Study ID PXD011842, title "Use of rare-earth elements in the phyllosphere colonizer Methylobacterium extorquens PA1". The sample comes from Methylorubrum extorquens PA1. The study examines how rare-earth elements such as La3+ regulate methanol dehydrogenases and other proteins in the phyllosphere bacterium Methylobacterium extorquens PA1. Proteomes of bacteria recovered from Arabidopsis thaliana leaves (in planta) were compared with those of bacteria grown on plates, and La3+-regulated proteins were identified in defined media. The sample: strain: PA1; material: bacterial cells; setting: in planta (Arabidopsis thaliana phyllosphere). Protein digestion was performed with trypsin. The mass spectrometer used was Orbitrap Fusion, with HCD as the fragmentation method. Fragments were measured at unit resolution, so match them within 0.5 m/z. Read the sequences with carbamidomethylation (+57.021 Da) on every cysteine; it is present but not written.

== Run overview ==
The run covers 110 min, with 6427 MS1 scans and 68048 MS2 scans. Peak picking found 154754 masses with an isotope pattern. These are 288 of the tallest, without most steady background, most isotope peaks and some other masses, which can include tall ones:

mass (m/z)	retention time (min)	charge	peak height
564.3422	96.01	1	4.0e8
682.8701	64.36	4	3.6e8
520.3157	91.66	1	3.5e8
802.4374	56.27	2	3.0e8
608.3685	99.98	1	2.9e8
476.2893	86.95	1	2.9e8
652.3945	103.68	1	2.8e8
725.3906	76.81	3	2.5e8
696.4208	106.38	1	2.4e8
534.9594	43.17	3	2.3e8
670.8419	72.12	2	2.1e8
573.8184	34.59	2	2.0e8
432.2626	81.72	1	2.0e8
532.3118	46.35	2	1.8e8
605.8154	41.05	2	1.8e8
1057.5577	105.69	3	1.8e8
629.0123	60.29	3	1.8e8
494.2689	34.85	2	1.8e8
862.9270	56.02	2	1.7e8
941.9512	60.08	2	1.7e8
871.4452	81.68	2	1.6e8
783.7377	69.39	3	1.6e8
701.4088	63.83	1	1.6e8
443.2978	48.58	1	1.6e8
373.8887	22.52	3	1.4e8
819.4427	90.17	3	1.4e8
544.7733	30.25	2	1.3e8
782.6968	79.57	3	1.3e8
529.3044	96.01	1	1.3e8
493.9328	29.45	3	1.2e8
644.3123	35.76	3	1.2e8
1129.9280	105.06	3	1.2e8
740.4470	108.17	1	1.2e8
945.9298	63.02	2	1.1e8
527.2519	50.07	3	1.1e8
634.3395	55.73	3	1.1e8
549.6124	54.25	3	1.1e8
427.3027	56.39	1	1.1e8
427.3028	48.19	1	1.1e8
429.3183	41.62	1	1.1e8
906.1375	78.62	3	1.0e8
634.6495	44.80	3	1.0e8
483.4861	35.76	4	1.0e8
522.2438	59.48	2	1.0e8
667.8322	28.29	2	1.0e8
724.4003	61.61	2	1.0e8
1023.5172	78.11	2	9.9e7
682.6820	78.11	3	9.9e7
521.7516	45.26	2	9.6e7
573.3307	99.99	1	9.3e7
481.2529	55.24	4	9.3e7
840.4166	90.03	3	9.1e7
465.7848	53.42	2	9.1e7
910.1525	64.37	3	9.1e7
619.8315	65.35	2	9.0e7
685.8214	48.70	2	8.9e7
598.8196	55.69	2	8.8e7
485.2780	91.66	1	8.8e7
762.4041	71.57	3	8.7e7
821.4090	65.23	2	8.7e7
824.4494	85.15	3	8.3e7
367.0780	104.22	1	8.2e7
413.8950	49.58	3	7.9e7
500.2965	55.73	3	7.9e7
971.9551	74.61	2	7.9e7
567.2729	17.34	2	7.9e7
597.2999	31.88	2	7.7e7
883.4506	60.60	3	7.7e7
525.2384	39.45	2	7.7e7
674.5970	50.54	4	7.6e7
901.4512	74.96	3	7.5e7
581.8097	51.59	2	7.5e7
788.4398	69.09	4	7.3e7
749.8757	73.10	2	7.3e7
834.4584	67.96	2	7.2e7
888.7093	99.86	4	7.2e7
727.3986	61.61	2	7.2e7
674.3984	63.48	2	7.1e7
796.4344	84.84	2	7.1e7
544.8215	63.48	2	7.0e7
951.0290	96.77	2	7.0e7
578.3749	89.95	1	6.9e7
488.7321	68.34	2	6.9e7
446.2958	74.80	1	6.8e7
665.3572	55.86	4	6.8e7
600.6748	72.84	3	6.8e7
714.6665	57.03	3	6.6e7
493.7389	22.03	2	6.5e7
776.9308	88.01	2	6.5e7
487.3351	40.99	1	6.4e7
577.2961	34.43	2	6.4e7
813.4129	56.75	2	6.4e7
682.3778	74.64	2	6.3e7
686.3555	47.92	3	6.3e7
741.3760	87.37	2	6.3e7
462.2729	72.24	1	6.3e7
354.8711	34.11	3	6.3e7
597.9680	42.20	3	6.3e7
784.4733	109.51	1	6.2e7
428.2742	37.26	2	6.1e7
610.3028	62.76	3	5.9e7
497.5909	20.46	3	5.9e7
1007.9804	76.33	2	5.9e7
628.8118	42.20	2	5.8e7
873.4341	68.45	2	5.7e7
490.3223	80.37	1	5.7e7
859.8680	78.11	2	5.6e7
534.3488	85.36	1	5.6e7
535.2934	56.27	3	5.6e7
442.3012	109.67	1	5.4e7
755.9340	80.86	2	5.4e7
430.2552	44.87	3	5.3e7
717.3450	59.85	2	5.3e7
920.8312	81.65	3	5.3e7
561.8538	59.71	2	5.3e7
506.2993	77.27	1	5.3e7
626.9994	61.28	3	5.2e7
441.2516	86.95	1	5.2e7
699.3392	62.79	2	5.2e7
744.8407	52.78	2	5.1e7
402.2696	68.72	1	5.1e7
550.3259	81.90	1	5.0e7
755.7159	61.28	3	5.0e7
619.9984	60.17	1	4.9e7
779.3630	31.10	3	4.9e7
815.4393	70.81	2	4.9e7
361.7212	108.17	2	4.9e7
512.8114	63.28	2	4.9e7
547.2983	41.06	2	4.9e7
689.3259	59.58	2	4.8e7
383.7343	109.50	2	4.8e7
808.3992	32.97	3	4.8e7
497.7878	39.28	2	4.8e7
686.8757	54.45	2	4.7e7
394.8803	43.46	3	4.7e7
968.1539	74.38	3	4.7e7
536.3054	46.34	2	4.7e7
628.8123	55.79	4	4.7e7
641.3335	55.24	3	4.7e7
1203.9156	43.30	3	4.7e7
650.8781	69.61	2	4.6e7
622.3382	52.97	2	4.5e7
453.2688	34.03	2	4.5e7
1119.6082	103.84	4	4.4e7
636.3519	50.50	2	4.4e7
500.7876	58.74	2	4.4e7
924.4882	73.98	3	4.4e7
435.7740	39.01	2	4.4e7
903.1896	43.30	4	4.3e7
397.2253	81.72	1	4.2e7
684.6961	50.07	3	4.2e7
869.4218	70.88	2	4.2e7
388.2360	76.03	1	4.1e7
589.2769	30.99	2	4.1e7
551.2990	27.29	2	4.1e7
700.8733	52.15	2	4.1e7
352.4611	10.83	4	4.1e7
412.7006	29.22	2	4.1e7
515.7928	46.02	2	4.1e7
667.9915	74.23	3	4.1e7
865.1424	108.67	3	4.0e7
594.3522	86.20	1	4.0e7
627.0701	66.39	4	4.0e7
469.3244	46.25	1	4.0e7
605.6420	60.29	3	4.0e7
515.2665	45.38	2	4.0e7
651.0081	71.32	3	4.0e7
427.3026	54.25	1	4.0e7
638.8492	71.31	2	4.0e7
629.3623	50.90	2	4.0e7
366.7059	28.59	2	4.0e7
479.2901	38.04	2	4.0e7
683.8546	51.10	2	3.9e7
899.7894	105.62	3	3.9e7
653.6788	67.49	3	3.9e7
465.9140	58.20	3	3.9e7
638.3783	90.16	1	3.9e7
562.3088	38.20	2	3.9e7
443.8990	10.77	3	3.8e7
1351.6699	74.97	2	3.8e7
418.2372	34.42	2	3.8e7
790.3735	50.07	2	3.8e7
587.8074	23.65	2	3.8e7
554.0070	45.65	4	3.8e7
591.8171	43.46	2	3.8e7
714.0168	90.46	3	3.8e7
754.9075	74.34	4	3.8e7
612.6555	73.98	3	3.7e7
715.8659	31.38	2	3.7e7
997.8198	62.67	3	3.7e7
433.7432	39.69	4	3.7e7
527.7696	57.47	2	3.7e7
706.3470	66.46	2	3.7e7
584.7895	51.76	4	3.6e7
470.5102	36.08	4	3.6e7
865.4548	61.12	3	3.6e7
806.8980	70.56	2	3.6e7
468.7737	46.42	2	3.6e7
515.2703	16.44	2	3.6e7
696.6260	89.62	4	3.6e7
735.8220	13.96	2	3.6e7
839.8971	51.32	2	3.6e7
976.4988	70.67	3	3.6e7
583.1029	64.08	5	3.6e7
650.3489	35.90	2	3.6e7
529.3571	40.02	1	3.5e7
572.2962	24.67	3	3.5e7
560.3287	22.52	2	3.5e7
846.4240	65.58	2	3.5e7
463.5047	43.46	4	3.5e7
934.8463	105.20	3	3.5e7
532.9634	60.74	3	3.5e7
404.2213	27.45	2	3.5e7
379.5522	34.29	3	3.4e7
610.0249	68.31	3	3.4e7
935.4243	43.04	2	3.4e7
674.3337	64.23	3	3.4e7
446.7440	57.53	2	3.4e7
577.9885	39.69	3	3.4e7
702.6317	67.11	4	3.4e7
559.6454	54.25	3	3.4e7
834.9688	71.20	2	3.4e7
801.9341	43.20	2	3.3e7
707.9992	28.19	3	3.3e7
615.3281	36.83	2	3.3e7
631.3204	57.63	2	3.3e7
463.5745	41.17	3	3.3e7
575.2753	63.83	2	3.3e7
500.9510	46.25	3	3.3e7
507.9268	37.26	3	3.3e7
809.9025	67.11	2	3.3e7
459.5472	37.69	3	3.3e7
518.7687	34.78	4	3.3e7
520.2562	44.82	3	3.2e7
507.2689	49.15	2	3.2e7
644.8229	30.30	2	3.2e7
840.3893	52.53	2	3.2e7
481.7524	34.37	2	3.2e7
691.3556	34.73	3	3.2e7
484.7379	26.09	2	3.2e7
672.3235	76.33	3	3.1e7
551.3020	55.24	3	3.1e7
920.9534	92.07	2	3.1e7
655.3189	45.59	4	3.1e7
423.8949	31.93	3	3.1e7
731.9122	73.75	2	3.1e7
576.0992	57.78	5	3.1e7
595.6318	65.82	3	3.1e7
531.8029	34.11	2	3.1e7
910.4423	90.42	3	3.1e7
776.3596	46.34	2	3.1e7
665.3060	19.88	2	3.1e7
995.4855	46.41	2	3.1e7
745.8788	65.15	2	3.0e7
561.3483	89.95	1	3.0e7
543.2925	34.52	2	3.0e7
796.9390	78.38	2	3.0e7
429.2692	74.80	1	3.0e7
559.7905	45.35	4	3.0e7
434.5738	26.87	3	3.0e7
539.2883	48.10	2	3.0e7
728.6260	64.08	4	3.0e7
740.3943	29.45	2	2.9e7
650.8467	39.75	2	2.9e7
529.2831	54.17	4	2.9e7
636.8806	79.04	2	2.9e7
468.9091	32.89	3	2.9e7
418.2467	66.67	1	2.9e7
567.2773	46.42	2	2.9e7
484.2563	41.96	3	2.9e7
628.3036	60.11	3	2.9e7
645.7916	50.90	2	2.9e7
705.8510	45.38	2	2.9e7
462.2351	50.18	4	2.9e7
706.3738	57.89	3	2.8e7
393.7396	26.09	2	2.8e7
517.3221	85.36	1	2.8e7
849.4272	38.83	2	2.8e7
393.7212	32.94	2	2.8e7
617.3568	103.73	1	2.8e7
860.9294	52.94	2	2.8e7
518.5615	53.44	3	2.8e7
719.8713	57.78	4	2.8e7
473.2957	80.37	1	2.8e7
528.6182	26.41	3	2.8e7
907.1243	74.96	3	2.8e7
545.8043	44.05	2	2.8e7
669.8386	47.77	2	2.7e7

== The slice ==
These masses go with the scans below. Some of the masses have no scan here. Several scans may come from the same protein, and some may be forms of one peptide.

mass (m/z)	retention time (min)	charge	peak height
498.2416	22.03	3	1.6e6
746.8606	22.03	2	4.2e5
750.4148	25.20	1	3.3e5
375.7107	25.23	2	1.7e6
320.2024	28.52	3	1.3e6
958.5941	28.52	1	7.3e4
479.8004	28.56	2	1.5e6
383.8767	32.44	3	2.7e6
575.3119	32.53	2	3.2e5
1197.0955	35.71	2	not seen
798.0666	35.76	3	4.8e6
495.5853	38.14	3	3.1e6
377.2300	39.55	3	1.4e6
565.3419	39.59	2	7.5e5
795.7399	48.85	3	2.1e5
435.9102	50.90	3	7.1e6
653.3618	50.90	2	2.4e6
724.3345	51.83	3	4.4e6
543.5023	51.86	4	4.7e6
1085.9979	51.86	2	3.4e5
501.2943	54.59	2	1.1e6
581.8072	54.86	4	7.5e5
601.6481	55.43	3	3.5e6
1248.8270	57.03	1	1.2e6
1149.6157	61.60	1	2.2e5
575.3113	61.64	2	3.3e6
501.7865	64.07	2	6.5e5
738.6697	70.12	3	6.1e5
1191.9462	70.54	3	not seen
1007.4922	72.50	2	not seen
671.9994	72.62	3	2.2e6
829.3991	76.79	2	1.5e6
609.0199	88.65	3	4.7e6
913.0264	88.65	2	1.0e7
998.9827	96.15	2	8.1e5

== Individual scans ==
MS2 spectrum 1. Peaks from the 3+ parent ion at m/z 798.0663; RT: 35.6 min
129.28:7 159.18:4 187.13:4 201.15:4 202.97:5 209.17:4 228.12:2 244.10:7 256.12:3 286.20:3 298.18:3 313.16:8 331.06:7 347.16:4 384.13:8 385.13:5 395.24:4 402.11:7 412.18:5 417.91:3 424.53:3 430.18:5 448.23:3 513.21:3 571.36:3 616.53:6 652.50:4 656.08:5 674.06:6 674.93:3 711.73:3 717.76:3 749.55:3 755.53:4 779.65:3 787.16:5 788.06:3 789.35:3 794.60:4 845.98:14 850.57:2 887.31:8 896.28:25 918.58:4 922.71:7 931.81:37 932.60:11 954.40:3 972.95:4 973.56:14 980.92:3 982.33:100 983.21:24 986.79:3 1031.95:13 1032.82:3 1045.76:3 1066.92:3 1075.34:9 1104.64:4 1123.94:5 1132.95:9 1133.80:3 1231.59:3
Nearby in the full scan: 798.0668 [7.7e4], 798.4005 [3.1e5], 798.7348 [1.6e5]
Peak labels: 982.33: y18++ | 931.81: y17++ | 896.28: y16++ | 1031.95: y19++ | 1132.95: y21++ | 1075.34: y20++ | 313.16: b4-H2O | 331.06: b4 | 244.10: b3 | 616.53: y11++ | 412.18: b5-H2O | 918.58: y8 | 347.16: y3 | 448.23: y4 | 513.21: b6-H2O | 1231.59: y11
Top hit: GADSVTATVEDDKGKTQQLTAEK
Confidence in the match: firm, 99%
Next best: none
Protein: Dihydrolipoyl dehydrogenase (lpdA, A0A1S1PD85, Methylorubrum extorquens)

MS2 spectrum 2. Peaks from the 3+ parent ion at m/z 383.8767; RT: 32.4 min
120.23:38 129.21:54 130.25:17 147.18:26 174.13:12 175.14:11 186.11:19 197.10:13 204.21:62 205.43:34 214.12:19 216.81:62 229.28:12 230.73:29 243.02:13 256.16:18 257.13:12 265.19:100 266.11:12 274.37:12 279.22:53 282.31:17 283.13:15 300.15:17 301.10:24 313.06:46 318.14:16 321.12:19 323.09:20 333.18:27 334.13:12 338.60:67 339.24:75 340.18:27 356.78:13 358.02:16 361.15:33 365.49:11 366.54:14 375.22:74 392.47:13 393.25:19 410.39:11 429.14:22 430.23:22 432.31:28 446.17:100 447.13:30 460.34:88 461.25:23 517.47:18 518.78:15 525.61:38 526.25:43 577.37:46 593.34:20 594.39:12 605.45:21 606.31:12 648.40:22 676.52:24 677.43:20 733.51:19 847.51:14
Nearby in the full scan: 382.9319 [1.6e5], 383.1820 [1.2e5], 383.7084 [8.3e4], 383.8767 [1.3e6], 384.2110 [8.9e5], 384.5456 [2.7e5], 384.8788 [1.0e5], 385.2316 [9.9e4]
Peak labels: 446.17: y5 | 460.34: b4 | 375.22: y4 | 204.21: y2 | 129.21: a2 or y1-H2O | 279.22: b5++ | 526.25: y10++ | 120.23: imm F | 447.13: y5 isotope | 230.73: b4++ | 432.31: a4 | 147.18: y1 | 461.25: b4 isotope | 593.34: y6 | 186.11: y2-H2O | 318.14: y3
Top hit: VGRFPFAGNGK
Confidence in the match: firm, 99%
Next best: none
Protein: Dihydrolipoyl dehydrogenase (lpdA, A0A1S1PD85, Methylorubrum extorquens)

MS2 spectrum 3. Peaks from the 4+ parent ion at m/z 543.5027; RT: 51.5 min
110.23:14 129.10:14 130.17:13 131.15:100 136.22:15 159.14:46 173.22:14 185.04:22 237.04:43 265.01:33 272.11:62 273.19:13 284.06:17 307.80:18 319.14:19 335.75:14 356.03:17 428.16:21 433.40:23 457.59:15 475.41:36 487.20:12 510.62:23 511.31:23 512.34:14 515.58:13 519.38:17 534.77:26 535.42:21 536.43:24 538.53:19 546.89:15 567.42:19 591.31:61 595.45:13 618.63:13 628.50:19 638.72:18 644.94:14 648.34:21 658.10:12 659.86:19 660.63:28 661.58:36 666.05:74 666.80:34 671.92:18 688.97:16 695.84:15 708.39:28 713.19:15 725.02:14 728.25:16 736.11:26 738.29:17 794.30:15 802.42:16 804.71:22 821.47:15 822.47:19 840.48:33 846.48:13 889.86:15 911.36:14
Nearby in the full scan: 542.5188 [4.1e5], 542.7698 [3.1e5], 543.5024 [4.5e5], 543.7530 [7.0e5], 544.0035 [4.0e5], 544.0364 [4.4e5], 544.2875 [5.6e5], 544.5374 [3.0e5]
Peak labels: 131.15: a2 | 591.31: y15+++ | 159.14: b2 | 475.41: y5 | 840.48: y8 | 736.11: y13++ | 804.71: y14++ | 822.47: y8-H2O | 136.22: imm Y | 911.36: y9 | 110.23: imm H | 846.48: b7-H2O
Top hit: SAEIYHYMQHASDYGLSAK
Confidence in the match: firm, 99%
Next best: none
Protein: Dihydrolipoyl dehydrogenase (lpdA, A0A1S1PD85, Methylorubrum extorquens)

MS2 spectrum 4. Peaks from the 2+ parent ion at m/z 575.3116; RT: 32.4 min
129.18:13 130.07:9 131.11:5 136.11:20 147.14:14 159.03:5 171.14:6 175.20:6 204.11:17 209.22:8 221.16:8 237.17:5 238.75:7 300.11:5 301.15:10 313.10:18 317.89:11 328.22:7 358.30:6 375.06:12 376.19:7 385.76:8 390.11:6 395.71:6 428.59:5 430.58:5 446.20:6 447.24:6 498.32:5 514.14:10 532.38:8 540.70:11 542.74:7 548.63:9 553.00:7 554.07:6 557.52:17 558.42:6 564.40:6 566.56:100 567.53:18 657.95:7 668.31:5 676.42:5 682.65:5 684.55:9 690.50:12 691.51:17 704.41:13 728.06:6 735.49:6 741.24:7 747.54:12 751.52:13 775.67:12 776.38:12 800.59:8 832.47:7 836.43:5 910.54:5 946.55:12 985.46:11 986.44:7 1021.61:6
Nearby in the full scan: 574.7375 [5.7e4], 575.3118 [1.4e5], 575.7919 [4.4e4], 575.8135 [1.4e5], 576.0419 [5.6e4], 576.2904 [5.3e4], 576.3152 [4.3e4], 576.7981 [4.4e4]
The same neutral mass as scan 2, in a different charge state and at about the same time. The peaks in common include that scan's y1, y2, y4 and y5.
Peak labels: 566.56: precursor-H2O++ | 313.10: b3 | 204.11: y2 | 557.52: b5 | 147.14: y1 | 704.41: b6 | 129.18: a2 or y1-H2O | 946.55: b9 | 690.50: y7 | 375.06: y4 | 775.67: b7 | 985.46: b10-H2O | 301.15: y3-NH3 | 832.47: b8 | 358.30: y4-NH3 | 558.42: b5 isotope | 446.20: y5 | 676.42: a6 | 300.11: y3-H2O
Top hit: VGRFPFAGNGK
Confidence in the match: firm, 99%
Next best: none
Protein: Dihydrolipoyl dehydrogenase (lpdA, A0A1S1PD85, Methylorubrum extorquens)

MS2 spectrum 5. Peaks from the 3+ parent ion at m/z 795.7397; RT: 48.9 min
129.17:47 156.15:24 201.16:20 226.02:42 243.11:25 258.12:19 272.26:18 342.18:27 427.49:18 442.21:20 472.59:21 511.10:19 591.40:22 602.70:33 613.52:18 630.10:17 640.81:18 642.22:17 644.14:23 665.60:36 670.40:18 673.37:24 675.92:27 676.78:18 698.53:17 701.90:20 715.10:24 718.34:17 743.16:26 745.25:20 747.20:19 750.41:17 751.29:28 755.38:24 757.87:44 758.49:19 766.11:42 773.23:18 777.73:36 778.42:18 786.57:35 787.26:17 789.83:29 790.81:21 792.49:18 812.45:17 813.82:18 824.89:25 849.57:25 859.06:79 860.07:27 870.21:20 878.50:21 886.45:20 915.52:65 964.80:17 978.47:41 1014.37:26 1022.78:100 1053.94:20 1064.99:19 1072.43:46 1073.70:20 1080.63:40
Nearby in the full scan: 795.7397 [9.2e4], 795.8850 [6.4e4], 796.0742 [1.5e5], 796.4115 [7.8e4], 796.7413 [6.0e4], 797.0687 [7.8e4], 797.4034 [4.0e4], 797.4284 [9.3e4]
Peak labels: 1022.78: y20++ | 859.06: y17++ | 915.52: y18++ | 129.17: y1-H2O | 1072.43: y21++ | 757.87: y22+++ | 766.11: y16++ | 978.47: b19++ | 789.83: precursor-H2O+++ | 342.18: b3 | 243.11: b2 | 591.40: b11-H2O++ | 1073.70: y11 | 511.10: y16+++ | 747.20: b22+++
Top hit: NKVDVIWGEASIESGAKGNEPGK
Confidence in the match: good, 90%
Next best: none
Protein: Dihydrolipoyl dehydrogenase (lpdA, A0A1S1PD85, Methylorubrum extorquens)

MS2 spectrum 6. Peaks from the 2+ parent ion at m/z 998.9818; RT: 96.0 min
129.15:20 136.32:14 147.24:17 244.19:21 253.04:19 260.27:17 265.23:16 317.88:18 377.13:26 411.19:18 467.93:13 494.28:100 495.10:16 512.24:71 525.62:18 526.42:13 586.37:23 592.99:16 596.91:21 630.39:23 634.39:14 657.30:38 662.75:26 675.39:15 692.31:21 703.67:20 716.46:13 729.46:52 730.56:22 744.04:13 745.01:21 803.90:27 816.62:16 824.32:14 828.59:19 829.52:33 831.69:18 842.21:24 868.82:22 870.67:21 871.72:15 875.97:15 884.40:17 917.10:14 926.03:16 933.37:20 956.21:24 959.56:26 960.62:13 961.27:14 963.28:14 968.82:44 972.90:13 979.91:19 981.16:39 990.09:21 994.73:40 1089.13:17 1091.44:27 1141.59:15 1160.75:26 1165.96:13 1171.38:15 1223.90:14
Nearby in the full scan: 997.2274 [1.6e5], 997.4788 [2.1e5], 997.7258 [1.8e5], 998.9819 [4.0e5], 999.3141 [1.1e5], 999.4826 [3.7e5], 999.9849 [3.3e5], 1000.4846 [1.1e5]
Peak labels: 494.28: b4-H2O | 512.24: b4 | 729.46: y6 | 657.30: b5-H2O | 959.56: y8 | 730.56: y6 isotope | 990.09: precursor-H2O++ | 244.19: y2 | 129.15: y1-H2O | 828.59: y7 | 411.19: b3 | 147.24: y1 | 495.10: b4-H2O isotope | 675.39: b5 | 1141.59: y10-H2O or a9 | 136.32: imm Y | 960.62: y8 isotope
Top hit: [-17.0265]-QIWTYYEAMVPEKMPK
Confidence in the match: firm, 99%
Next best: none
Protein: Dihydrolipoyl dehydrogenase (lpdA, A0A1S1PD85, Methylorubrum extorquens)

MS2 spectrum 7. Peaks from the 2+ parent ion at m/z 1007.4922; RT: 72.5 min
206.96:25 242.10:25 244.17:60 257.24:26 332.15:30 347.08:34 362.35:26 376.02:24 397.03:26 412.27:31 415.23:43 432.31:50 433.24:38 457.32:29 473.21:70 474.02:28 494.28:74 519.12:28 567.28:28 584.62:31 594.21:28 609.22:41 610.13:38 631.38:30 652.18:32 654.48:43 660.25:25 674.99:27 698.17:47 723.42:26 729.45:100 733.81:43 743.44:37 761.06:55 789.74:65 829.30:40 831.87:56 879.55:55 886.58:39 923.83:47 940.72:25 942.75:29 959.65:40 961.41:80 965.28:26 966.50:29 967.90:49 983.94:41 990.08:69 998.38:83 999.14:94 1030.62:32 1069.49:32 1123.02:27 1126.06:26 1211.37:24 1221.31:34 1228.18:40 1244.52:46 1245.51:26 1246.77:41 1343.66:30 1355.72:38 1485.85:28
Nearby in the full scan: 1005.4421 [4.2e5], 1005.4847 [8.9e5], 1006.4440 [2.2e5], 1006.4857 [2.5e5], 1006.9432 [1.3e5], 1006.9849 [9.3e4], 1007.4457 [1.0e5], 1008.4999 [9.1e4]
Compared with scan 6, the neutral mass is about 17.02 Da heavier. The peaks in common include scan 6's y2, y6 and y8.
Peak labels: 729.45: y6 | 998.38: precursor-H2O++ | 244.17: y2 | 959.65: y8 | 743.44: y12++ | 1030.62: y9 | 966.50: b7-H2O | 1485.85: y12 | 242.10: b2
Top hit: QIWTYYEAMVPEKMPK
Confidence in the match: good, 90%
Next best: none
Protein: Dihydrolipoyl dehydrogenase (lpdA, A0A1S1PD85, Methylorubrum extorquens)

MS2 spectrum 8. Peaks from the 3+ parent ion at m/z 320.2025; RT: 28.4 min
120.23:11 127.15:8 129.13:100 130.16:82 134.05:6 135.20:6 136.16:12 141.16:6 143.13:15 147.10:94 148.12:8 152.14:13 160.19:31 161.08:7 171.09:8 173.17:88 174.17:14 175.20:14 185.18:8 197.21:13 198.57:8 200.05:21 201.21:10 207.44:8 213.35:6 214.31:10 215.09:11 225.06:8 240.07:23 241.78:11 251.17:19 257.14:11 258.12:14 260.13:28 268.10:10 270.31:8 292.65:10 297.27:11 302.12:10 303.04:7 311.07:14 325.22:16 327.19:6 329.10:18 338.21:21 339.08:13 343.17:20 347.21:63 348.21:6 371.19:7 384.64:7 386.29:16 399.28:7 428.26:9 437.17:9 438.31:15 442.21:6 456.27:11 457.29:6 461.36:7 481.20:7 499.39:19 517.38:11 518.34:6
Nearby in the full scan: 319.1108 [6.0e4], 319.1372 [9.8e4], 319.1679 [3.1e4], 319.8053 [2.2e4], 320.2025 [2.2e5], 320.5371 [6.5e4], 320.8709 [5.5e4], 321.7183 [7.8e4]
Peak labels: 129.13: y1-H2O | 147.10: y1 | 347.21: y3 | 260.13: y2 | 200.05: b2 | 329.10: b3 | 517.38: y5 | 481.20: b5-H2O | 442.21: b4
Top hit: AKELGLSIK
Confidence in the match: firm, 99%
Next best: none
Protein: Dihydrolipoyl dehydrogenase (lpdA, A0A1S1PD85, Methylorubrum extorquens)

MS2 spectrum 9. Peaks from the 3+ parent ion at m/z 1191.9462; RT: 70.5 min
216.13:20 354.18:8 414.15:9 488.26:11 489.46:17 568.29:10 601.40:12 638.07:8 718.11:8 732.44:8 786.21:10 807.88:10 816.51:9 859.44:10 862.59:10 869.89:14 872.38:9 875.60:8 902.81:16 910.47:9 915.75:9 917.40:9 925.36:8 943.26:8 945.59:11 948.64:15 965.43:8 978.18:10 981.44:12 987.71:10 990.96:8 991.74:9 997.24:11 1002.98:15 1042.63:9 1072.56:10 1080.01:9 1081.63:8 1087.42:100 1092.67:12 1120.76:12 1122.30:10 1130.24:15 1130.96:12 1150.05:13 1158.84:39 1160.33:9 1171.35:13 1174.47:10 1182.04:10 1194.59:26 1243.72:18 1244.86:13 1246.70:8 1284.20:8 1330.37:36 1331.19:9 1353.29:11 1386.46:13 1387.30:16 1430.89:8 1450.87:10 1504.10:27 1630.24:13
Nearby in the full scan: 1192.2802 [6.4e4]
Peak labels: 1087.42: b11 | 1158.84: y21++ | 1194.59: y22++ | 216.13: b2 | 1243.72: y23++ | 1130.24: y20++ | 1386.46: y26++ | 1630.24: y31++ | 981.44: b20++ | 568.29: b6 | 862.59: y7 | 732.44: y6-NH3 | 875.60: y15++ | 1081.63: y19++
Top hit: TNVPGVYAIGDVAGPPMLAHKAEHEGVLCVETIK via the M+1 peak
Confidence in the match: tentative, 45%
Next best: TNVPGVYAIGDVAGPPMLAHKAEHEGVICVETIK via the M+1 peak (tentative, 45%)
I/L variants: identical fragment masses.
Protein: Dihydrolipoyl dehydrogenase (lpdA, A0A1S1PD85, Methylorubrum extorquens)

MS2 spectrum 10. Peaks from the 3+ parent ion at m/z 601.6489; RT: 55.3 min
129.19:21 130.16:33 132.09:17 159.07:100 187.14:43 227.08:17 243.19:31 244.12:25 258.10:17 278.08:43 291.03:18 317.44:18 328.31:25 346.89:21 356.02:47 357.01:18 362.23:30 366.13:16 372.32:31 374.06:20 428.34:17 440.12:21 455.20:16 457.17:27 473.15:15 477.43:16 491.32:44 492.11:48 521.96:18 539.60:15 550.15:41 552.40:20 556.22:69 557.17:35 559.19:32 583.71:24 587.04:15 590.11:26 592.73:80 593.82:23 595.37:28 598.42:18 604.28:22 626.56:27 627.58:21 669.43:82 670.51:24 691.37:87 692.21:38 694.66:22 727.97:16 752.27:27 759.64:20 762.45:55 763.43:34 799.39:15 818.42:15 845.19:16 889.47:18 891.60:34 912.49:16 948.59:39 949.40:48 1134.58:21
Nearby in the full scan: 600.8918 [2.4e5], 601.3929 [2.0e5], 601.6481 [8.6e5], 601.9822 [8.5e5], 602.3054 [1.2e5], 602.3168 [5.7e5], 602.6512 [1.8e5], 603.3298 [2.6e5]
Peak labels: 159.07: imm W | 691.37: y7 | 669.43: b6 | 762.45: y8 | 491.32: y5 | 948.59: y10 | 692.21: y7 isotope | 763.43: y8 isotope | 891.60: y9 | 130.16: y1-NH3 | 243.19: b2 | 362.23: y4 | 457.17: b4 or b8++ | 670.51: b6 isotope | 604.28: y6 | 129.19: y1-H2O | 1134.58: y11 | 428.34: b7++ | 912.49: b8 | 845.19: y16++
Top hit: NKVDVIWGEASIESGAK
Confidence in the match: firm, 99%
Next best: none
Protein: Dihydrolipoyl dehydrogenase (lpdA, A0A1S1PD85, Methylorubrum extorquens)

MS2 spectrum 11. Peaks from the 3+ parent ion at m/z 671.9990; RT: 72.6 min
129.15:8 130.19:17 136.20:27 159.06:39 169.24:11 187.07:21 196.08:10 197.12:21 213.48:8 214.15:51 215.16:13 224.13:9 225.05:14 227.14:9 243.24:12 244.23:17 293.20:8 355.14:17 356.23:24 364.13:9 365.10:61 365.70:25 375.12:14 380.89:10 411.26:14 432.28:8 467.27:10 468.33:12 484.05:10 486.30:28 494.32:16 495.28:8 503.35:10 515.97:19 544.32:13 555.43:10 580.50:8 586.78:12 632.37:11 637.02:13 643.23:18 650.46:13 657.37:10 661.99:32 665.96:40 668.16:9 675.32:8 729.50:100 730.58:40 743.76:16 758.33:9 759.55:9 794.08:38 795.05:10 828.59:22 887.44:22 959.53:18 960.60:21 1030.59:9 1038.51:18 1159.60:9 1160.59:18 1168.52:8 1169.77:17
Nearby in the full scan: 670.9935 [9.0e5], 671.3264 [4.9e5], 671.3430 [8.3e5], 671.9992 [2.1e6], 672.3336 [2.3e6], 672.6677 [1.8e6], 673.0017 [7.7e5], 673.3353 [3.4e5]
Same neutral mass as scan 7, at another charge and at about the same time. Recurring here: scan 7's y2, y6, y8, y9 and y12++.
Peak labels: 729.50: y6 | 365.10: y6++ | 214.15: a2 | 730.58: y6 isotope | 665.96: precursor-H2O+++ | 159.06: imm W | 794.08: y13++ | 661.99: y11++ | 486.30: y4-NH3 | 136.20: imm Y | 828.59: y7 | 515.97: y9++ | 643.23: b10++ | 959.53: y8 | 244.23: y2 | 130.19: y1-NH3 | 743.76: y12++ | 375.12: y3 | 411.26: b3-NH3 | 632.37: y5 | 503.35: y4 | 227.14: y2-NH3 | 224.13: b2-H2O | 1159.60: y10 | 1030.59: y9 | 129.15: y1-H2O | 580.50: y10++ | 675.32: b5-NH3
Top hit: QIWTYYEAMVPEKMPK
Confidence in the match: firm, 99%
Next best: none
Protein: Dihydrolipoyl dehydrogenase (lpdA, A0A1S1PD85, Methylorubrum extorquens)

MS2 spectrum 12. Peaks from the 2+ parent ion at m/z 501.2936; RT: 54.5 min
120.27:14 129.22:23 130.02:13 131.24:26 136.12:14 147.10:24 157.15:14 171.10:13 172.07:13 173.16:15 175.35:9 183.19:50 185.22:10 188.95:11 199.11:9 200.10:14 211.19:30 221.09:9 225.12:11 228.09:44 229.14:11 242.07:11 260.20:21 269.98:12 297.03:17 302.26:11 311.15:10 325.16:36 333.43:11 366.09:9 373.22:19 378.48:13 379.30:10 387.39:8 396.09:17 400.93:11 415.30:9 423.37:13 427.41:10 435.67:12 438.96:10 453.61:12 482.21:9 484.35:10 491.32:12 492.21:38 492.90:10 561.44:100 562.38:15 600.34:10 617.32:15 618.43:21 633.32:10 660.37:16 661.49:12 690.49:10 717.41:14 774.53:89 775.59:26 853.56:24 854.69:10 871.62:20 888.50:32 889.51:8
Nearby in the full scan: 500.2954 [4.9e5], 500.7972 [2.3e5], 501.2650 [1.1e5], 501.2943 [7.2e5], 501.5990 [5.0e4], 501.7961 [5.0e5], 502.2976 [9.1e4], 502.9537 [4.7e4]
Peak labels: 561.44: y5 | 774.53: y8 | 228.09: b2 | 492.21: precursor-H2O++ | 325.16: b4-NH3 | 888.50: y9 | 211.19: b2-NH3 | 775.59: y8 isotope | 147.10: y1 | 260.20: y2 | 373.22: y3 | 660.37: y6 | 562.38: y5 isotope | 200.10: a2 | 717.41: y7 | 889.51: y9 isotope
Top hit: LNGGVGMLLK
Confidence in the match: firm, 99%
Next best: none
Protein: Dihydrolipoyl dehydrogenase (lpdA, A0A1S1PD85, Methylorubrum extorquens)

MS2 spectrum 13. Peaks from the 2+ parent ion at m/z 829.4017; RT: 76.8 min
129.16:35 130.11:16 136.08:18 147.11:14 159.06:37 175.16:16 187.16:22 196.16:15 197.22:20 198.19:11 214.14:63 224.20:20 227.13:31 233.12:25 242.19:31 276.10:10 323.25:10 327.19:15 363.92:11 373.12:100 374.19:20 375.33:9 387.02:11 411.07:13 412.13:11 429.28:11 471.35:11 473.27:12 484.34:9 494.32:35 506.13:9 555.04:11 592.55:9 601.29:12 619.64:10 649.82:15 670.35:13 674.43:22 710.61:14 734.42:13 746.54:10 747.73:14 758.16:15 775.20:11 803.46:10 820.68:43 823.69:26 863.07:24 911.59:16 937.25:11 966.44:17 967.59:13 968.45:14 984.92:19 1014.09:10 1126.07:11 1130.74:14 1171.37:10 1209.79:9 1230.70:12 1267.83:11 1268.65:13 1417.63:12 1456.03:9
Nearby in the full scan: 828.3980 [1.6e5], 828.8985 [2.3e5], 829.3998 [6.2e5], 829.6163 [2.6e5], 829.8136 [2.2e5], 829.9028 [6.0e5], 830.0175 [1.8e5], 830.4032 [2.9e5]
Against scan 11, the neutral mass is about 356.19 Da lighter. Shifted by that mass: that scan's y4 to 147.11 (y1 here), y5 to 276.10 (y2 here), y6 to 373.12 (y3 here), y10 to 803.46 (y7 here).
Peak labels: 373.12: y3 | 214.14: a2 | 820.68: precursor-H2O++ | 159.06: imm W | 129.16: y1-H2O | 242.19: b2 | 674.43: y6 or b5-H2O | 374.19: y3 isotope | 224.20: b2-H2O | 136.08: imm Y | 966.44: y8 or b7-H2O | 147.11: y1 | 411.07: b3-NH3 | 1268.65: b10-NH3 | 1230.70: y10 | 803.46: y7 | 276.10: y2
Top hit: QIWTYYEAMVPEK
Confidence in the match: firm, 99%
Next best: none
Protein: Dihydrolipoyl dehydrogenase (lpdA, A0A1S1PD85, Methylorubrum extorquens)

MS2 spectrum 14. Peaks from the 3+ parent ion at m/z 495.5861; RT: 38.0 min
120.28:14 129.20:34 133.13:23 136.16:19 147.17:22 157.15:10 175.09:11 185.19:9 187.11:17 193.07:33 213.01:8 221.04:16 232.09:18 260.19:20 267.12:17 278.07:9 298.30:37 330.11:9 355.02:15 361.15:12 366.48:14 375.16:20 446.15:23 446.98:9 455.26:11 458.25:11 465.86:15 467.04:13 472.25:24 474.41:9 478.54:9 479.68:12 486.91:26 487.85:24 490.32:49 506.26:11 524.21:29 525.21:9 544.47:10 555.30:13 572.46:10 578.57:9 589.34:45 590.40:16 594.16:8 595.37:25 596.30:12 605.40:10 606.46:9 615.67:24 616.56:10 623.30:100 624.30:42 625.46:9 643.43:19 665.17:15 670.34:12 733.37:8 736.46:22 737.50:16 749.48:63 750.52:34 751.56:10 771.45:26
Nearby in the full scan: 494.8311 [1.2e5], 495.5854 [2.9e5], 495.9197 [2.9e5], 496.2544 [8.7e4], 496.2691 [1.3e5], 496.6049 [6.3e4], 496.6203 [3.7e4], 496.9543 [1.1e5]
Peak labels: 623.30: b6 | 749.48: y6 | 490.32: y4 | 589.34: y5 | 624.30: b6 isotope | 750.52: y6 isotope | 129.20: y1-H2O | 524.21: b5 | 147.17: y1 | 736.46: b7 | 260.19: y2 | 375.16: y6++ | 590.40: y5 isotope | 506.26: b5-H2O | 525.21: b5 isotope
Top hit: AEHEGVLCVETIK
Confidence in the match: tentative, 50%
Next best: AEHEGVICVETIK (tentative, 50%)
I/L variants: identical fragment masses.
Protein: Dihydrolipoyl dehydrogenase (lpdA, A0A1S1PD85, Methylorubrum extorquens)

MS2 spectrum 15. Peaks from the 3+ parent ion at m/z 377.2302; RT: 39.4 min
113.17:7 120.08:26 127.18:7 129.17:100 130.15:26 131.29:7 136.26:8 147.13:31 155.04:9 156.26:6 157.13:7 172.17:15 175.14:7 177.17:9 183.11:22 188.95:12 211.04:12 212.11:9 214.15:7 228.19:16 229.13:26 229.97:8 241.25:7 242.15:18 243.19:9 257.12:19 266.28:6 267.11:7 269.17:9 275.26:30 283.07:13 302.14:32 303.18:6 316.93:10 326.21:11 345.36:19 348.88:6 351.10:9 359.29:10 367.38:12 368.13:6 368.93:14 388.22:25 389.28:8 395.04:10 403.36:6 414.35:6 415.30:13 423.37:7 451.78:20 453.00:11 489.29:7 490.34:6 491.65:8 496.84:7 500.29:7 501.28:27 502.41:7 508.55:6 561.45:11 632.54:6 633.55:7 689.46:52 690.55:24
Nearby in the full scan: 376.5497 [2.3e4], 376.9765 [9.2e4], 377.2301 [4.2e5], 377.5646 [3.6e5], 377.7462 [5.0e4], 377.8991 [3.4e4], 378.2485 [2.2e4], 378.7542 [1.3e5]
Against scan 12, this peptide measures about 128.10 Da heavier. Recurring here: scan 12's b2 and y1. Moved by the same mass: scan 12's y2 to 388.22 (y3 here), y3 to 501.28 (y4 here), y5 to 689.46 (y6 here).
Peak labels: 129.17: y1-H2O | 689.46: y6 | 147.13: y1 | 275.26: y2 | 501.28: y4 | 388.22: y3 | 690.55: y6 isotope | 451.78: y9++ | 345.36: y6++ | 257.12: a3 or y2-H2O | 228.19: b2 | 316.93: y5++ | 395.04: y7++ | 389.28: y3 isotope | 502.41: y4 isotope | 632.54: y5
Top hit: LNGGVGMLLKK
Confidence in the match: firm, 99%
Next best: none
Protein: Dihydrolipoyl dehydrogenase (lpdA, A0A1S1PD85, Methylorubrum extorquens)

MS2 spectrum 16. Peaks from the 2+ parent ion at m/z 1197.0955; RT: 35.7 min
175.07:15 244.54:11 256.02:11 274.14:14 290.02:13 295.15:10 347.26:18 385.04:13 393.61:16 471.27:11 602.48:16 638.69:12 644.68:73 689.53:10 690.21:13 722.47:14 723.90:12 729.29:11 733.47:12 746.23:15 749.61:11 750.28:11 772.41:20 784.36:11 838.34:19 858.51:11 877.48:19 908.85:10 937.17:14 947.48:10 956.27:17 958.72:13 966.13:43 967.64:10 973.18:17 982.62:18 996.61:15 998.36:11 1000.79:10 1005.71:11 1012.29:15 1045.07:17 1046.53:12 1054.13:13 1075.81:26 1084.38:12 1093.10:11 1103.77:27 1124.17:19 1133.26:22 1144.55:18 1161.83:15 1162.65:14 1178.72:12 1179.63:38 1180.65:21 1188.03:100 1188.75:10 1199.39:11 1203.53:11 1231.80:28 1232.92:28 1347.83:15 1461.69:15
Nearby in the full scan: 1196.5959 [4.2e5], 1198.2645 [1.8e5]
Peak labels: 1188.03: precursor-H2O++ | 1231.80: y11 | 1103.77: y10 | 347.26: y3 | 973.18: b19++ or y18-H2O++ | 602.48: b7 | 1161.83: b12 | 1461.69: y13 | 1046.53: b11 or y9 | 689.53: y6
Top hit: GADSVTATVEDDKGKTQQLTAEK via the M+1 peak
Confidence in the match: speculative, 35%
Next best: another sequence or form (fair, 65%)
Protein: Dihydrolipoyl dehydrogenase (lpdA, A0A1S1PD85, Methylorubrum extorquens), if the peptide is right

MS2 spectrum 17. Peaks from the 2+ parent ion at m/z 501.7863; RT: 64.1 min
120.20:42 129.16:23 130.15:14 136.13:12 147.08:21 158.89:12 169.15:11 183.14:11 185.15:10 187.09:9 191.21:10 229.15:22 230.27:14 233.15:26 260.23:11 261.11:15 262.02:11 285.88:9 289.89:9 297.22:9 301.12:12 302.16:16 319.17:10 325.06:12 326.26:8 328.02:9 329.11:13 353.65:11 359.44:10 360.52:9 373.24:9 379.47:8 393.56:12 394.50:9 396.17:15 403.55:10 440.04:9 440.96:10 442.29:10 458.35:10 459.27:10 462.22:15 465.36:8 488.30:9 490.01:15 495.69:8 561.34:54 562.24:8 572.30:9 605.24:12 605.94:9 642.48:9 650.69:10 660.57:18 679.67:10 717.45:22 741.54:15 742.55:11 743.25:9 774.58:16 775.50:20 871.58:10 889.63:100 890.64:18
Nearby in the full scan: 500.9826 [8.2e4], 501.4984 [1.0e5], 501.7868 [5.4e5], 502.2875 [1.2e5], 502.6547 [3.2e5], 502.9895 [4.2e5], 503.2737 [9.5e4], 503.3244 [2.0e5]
Against scan 12, the neutral mass is about 0.99 Da heavier. The peaks in common include that scan's y1, y2, y3, y5, y6, y7 and y8.
Peak labels: 889.63: y9 | 561.34: y5 | 129.16: y1-H2O | 717.45: y7 | 229.15: b2 | 147.08: y1 | 660.57: y6 | 890.64: y9 isotope | 774.58: y8 | 325.06: b4-H2O | 260.23: y2 | 359.44: y7++ | 442.29: b5 | 373.24: y3 | 562.24: y5 isotope
Top hit: LN[+0.9840]GGVGMLLK
Confidence in the match: firm, 99%
Next best: none
Protein: Dihydrolipoyl dehydrogenase (lpdA, A0A1S1PD85, Methylorubrum extorquens)

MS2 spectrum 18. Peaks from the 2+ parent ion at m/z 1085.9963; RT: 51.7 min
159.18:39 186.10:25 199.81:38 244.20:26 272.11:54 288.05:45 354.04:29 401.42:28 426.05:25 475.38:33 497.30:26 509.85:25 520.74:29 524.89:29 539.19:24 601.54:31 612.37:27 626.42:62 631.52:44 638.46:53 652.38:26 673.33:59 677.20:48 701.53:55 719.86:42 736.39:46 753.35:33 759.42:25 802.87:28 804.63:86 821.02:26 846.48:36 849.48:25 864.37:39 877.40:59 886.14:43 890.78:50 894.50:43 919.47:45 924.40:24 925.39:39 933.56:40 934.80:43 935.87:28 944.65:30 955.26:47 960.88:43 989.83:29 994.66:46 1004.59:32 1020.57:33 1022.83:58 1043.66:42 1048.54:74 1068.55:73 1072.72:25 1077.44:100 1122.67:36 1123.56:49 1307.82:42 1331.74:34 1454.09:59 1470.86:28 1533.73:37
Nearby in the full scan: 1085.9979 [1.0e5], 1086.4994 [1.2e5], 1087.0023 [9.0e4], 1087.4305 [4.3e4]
The same neutral mass as scan 3, in a different charge state and at about the same time. Shared peaks include scan 3's b2, y5 and y14++.
Peak labels: 1077.44: precursor-H2O++ | 804.63: y14++ | 1048.54: y10 | 638.46: y6 | 1123.56: b9 | 288.05: b3 | 886.14: y15++ | 1307.82: y12 | 864.37: b7 | 159.18: b2 | 1533.73: b13 | 846.48: b7-H2O | 1331.74: b11 | 753.35: y7 | 475.38: y5 | 524.89: y10++ | 1470.86: y13 | 401.42: b4 or y4-NH3
Top hit: SAEIYHYMQHASDYGLSAK
Confidence in the match: firm, 99%
Next best: none
Protein: Dihydrolipoyl dehydrogenase (lpdA, A0A1S1PD85, Methylorubrum extorquens)

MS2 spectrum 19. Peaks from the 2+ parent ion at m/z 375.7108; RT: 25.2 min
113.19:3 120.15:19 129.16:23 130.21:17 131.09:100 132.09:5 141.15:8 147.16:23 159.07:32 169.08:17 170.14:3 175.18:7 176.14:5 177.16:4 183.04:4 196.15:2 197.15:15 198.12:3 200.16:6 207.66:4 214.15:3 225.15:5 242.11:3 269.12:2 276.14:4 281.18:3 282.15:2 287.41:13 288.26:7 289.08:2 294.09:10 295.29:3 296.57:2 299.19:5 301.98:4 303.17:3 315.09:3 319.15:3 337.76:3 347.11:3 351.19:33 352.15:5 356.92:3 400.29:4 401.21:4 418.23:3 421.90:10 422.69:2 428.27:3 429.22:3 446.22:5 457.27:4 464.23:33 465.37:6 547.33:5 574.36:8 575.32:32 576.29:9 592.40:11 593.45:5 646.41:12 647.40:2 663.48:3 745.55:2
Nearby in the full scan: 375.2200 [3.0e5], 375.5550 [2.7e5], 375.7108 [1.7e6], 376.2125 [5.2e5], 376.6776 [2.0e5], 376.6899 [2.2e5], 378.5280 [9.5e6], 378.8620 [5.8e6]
Peak labels: 131.09: a2 | 351.19: y3 | 464.23: y4 | 575.32: y5-NH3 | 159.07: b2 | 129.16: y1-H2O | 147.16: y1 | 120.15: imm F | 646.41: y6-NH3 | 592.40: y5 | 294.09: y2 | 576.29: y5-NH3 isotope | 141.15: b2-H2O | 574.36: y5-H2O | 465.37: y4 isotope | 593.45: y5 isotope | 352.15: y3 isotope | 400.29: b4 | 457.27: b5 | 276.14: y2-H2O | 663.48: y6 | 269.12: b3-H2O | 647.40: y6-NH3 isotope
Top hit: SAQLGFK
Confidence in the match: good, 95%
Next best: none
Protein: Dihydrolipoyl dehydrogenase (lpdA, A0A1S1PD85, Methylorubrum extorquens)

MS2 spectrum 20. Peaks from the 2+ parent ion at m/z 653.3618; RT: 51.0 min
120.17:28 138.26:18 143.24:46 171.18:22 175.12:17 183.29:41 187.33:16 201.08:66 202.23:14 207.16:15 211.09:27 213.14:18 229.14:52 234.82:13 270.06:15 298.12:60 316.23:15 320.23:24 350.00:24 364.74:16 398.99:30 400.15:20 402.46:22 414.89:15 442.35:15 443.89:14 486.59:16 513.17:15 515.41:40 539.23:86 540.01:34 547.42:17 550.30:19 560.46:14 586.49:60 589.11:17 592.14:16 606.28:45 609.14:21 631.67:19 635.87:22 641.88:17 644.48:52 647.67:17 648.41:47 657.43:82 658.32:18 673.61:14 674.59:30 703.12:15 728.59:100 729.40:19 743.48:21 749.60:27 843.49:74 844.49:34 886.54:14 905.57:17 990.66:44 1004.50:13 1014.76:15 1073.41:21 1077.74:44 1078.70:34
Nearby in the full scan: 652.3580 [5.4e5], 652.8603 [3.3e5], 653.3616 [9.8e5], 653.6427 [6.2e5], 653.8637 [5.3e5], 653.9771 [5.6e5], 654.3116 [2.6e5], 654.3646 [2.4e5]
Peak labels: 728.59: y7 | 539.23: y10++ | 657.43: y6 | 843.49: y8 | 201.08: a2 | 298.12: b3-H2O | 586.49: y5 | 229.14: b2 | 644.48: precursor-H2O++ | 1077.74: y10 | 990.66: y9 | 515.41: y4 | 1078.70: y10 isotope | 844.49: y8 isotope | 120.17: imm F | 211.09: b2-H2O | 402.46: y3 | 550.30: a5 | 729.40: y7 isotope | 658.32: y6 isotope | 175.12: y1 | 589.11: y11++ | 316.23: b3 | 886.54: b9-H2O
Top hit: EVSFDAAAIVKR
Confidence in the match: firm, 99%
Next best: none
Protein: Dihydrolipoyl dehydrogenase (lpdA, A0A1S1PD85, Methylorubrum extorquens)

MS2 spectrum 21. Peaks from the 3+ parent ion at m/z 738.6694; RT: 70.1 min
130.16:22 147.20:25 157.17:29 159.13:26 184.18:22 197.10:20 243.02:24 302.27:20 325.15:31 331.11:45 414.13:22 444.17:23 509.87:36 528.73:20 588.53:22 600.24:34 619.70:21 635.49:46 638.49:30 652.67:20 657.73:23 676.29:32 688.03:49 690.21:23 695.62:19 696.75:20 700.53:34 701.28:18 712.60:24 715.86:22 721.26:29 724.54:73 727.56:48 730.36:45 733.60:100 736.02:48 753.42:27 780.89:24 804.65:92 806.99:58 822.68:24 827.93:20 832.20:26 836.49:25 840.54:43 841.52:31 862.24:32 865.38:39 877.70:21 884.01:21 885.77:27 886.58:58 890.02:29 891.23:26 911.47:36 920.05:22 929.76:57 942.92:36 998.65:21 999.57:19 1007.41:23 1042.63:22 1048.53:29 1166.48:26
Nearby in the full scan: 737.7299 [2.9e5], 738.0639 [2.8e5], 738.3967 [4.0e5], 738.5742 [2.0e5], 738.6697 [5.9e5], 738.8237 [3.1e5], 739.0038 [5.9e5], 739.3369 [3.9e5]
Against scan 3, the neutral mass is about 43.00 Da heavier. Recurring here: scan 3's y8, y9, y13++ and y14++.
Peak labels: 804.65: y14++ | 688.03: b11++ | 736.02: y13++ | 331.11: b3 | 840.54: y8 | 911.47: y9 | 942.92: y16++ | 638.49: y6 | 1048.53: y10 | 890.02: b15-H2O++ | 753.42: y7 | 885.77: y15++ | 1166.48: b9 | 147.20: y1 | 690.21: b18+++ | 1007.41: y17++ | 444.17: b4 | 130.16: y1-NH3 | 184.18: b2-H2O | 1042.63: y18++ | 652.67: b10++ | 695.62: y18+++
Top hit: [+43.0058]-SAEIYHYMQHASDYGLSAK
Confidence in the match: good, 85%
Next best: another sequence or form (speculative, 15%)
Protein: Dihydrolipoyl dehydrogenase (lpdA, A0A1S1PD85, Methylorubrum extorquens)

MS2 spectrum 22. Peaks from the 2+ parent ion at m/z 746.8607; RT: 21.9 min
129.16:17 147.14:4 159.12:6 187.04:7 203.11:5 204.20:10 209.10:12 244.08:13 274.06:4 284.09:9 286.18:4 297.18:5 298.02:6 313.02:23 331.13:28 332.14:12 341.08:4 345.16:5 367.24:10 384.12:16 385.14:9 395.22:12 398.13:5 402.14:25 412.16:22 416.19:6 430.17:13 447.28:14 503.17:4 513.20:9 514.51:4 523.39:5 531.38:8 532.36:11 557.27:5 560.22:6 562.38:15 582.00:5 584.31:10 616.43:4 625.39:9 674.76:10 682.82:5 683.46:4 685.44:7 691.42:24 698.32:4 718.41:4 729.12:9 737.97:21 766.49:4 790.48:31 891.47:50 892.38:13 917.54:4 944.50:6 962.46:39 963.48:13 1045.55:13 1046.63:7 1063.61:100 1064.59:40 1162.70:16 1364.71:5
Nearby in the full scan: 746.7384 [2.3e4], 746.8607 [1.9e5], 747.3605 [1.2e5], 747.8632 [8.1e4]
Relative to scan 1, this peptide measures about 899.47 Da lighter. Shared peaks include that scan's b3 and b4. Moved by the same mass, divided by the ion's charge: scan 1's y18++ to 532.36 (y10++ here), y19++ to 582.00 (y11++ here), y20++ to 625.39 (y12++ here), y21++ to 682.82 (y13++ here).
Peak labels: 1063.61: y10 | 891.47: y8 | 1064.59: y10 isotope | 962.46: y9 | 790.48: y7 | 331.13: b4 | 402.14: a5 | 691.42: y6 | 313.02: b4-H2O | 412.16: b5-H2O | 737.97: precursor-H2O++ | 129.16: b2 or y1-H2O | 1162.70: y11 | 562.38: y5 | 447.28: y4 | 963.48: y9 isotope | 430.17: b5 | 1045.55: y10-H2O | 244.08: b3 | 892.38: y8 isotope | 532.36: y10++ | 584.31: b7-H2O | 204.20: y2 | 513.20: b6-H2O | 625.39: y12++ | 531.38: b6 | 187.04: y2-NH3 | 685.44: b8-H2O | 944.50: y9-H2O | 523.39: y10-H2O++ | 1364.71: y13 | 582.00: y11++ | 682.82: y13++ | 147.14: y1 | 718.41: y14++ | 503.17: a6 | 616.43: y12-H2O++
Top hit: GADSVTATVEDDKGK
Confidence in the match: firm, 99%
Next best: none
Protein: Dihydrolipoyl dehydrogenase (lpdA, A0A1S1PD85, Methylorubrum extorquens)

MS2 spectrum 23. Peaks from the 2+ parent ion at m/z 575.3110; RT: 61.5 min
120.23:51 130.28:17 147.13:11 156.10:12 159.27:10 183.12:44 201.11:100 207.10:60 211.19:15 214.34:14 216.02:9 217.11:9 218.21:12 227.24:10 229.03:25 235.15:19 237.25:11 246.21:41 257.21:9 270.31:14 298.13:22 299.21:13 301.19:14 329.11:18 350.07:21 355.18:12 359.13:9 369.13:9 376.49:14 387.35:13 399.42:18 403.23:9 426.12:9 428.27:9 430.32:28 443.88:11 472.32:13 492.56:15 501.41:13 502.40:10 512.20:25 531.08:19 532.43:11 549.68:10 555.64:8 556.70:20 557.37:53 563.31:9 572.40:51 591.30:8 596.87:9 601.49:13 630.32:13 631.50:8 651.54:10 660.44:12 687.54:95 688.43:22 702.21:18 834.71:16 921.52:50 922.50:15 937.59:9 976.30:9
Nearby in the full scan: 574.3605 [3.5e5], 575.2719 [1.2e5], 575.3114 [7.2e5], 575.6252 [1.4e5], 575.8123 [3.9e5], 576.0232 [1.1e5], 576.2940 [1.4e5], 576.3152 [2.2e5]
Relative to scan 20, this peptide measures about 156.10 Da lighter. Moved by the same mass: scan 20's y3 to 246.21 (y2 here), y5 to 430.32 (y4 here), y6 to 501.41 (y5 here), y7 to 572.40 (y6 here), y8 to 687.54 (y7 here).
Peak labels: 201.11: a2 | 687.54: y7 | 572.40: y6 | 120.23: imm F | 921.52: y9 | 246.21: y2 | 430.32: y4 | 298.13: b3-H2O | 688.43: y7 isotope | 922.50: y9 isotope | 211.19: b2-H2O | 501.41: y5 | 147.13: y1
Top hit: EVSFDAAAIVK
Confidence in the match: firm, 99%
Next best: none
Protein: Dihydrolipoyl dehydrogenase (lpdA, A0A1S1PD85, Methylorubrum extorquens)

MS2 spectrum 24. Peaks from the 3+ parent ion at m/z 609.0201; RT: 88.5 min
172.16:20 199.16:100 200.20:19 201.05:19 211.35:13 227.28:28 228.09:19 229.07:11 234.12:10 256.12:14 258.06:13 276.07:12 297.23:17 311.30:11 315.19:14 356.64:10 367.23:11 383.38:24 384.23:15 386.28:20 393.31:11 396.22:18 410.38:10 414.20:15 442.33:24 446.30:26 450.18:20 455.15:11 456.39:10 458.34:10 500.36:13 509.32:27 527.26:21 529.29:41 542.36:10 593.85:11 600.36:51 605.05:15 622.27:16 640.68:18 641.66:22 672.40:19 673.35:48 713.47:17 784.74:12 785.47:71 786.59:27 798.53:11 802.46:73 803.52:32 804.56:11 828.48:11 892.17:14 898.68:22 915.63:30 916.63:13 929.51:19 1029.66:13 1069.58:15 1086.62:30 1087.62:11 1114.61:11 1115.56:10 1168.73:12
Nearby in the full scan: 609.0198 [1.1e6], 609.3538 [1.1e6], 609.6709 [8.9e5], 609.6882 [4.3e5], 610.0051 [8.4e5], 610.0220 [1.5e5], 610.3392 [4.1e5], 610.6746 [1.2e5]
Peak labels: 199.16: a2 | 802.46: y7 | 785.47: y7-NH3 | 673.35: y6 | 803.52: y7 isotope | 915.63: y8 | 1086.62: y10 | 227.28: b2 | 786.59: y7-NH3 isotope | 446.30: y4 | 1069.58: y10-NH3 | 1029.66: y9 | 916.63: y8 isotope | 276.07: y2 | 367.23: b4-H2O | 1087.62: y10 isotope | 458.34: y8++ | 542.36: y5-NH3
Top hit: LISAVGVVGNIENLGLEK
Confidence in the match: firm, 99%
Next best: none
Protein: Dihydrolipoyl dehydrogenase (lpdA, A0A1S1PD85, Methylorubrum extorquens)

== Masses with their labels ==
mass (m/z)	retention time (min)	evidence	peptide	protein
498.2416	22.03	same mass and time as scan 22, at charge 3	GADSVTATVEDDKGK	lpdA
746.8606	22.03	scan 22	GADSVTATVEDDKGK	lpdA
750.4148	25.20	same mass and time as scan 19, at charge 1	SAQLGFK	lpdA
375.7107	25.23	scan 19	SAQLGFK	lpdA
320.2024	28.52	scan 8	AKELGLSIK	lpdA
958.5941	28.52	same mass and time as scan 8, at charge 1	AKELGLSIK	lpdA
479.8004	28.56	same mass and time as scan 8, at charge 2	AKELGLSIK	lpdA
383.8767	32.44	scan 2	VGRFPFAGNGK	lpdA
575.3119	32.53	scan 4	VGRFPFAGNGK	lpdA
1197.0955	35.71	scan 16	GADSVTATVEDDKGKTQQLTAEK via the M+1 peak (only a guess)	lpdA, if the peptide is right
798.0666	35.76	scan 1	GADSVTATVEDDKGKTQQLTAEK	lpdA
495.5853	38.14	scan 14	AEHEGVLCVETIK (I or L uncertain)	lpdA
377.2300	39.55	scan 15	LNGGVGMLLKK	lpdA
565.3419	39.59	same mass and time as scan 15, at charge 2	LNGGVGMLLKK	lpdA
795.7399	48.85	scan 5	NKVDVIWGEASIESGAKGNEPGK	lpdA
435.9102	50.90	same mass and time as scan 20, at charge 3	EVSFDAAAIVKR	lpdA
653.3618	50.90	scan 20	EVSFDAAAIVKR	lpdA
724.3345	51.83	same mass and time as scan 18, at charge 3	SAEIYHYMQHASDYGLSAK	lpdA
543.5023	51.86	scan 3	SAEIYHYMQHASDYGLSAK	lpdA
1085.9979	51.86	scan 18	SAEIYHYMQHASDYGLSAK	lpdA
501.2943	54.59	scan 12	LNGGVGMLLK	lpdA
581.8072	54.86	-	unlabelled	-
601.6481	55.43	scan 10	NKVDVIWGEASIESGAK	lpdA
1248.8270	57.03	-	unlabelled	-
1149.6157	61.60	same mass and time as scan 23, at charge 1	EVSFDAAAIVK	lpdA
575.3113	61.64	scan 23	EVSFDAAAIVK	lpdA
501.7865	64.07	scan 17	LN[+0.9840]GGVGMLLK	lpdA
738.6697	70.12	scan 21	[+43.0058]-SAEIYHYMQHASDYGLSAK	lpdA
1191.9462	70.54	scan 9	TNVPGVYAIGDVAGPPMLAHKAEHEGVLCVETIK via the M+1 peak (I or L uncertain)	lpdA
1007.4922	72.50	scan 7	QIWTYYEAMVPEKMPK	lpdA
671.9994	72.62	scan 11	QIWTYYEAMVPEKMPK	lpdA
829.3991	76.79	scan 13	QIWTYYEAMVPEK	lpdA
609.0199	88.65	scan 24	LISAVGVVGNIENLGLEK	lpdA
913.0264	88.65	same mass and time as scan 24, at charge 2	LISAVGVVGNIENLGLEK	lpdA
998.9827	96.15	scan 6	[-17.0265]-QIWTYYEAMVPEKMPK	lpdA

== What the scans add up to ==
- Scans 1, 2, 3, 4, 5, 6, 7, 8, 9, 10, 11, 12, 13, 14, 15, 17, 18, 19, 20, 21, 22, 23 and 24: 17 peptides of Dihydrolipoyl dehydrogenase (lpdA, A0A1S1PD85, Methylorubrum extorquens). These scans cover residues 23-29, 56-86, 94-127, 173-188, 257-297, 315-348 and 380-399 of its 479 residues. Scan 16 may belong here too.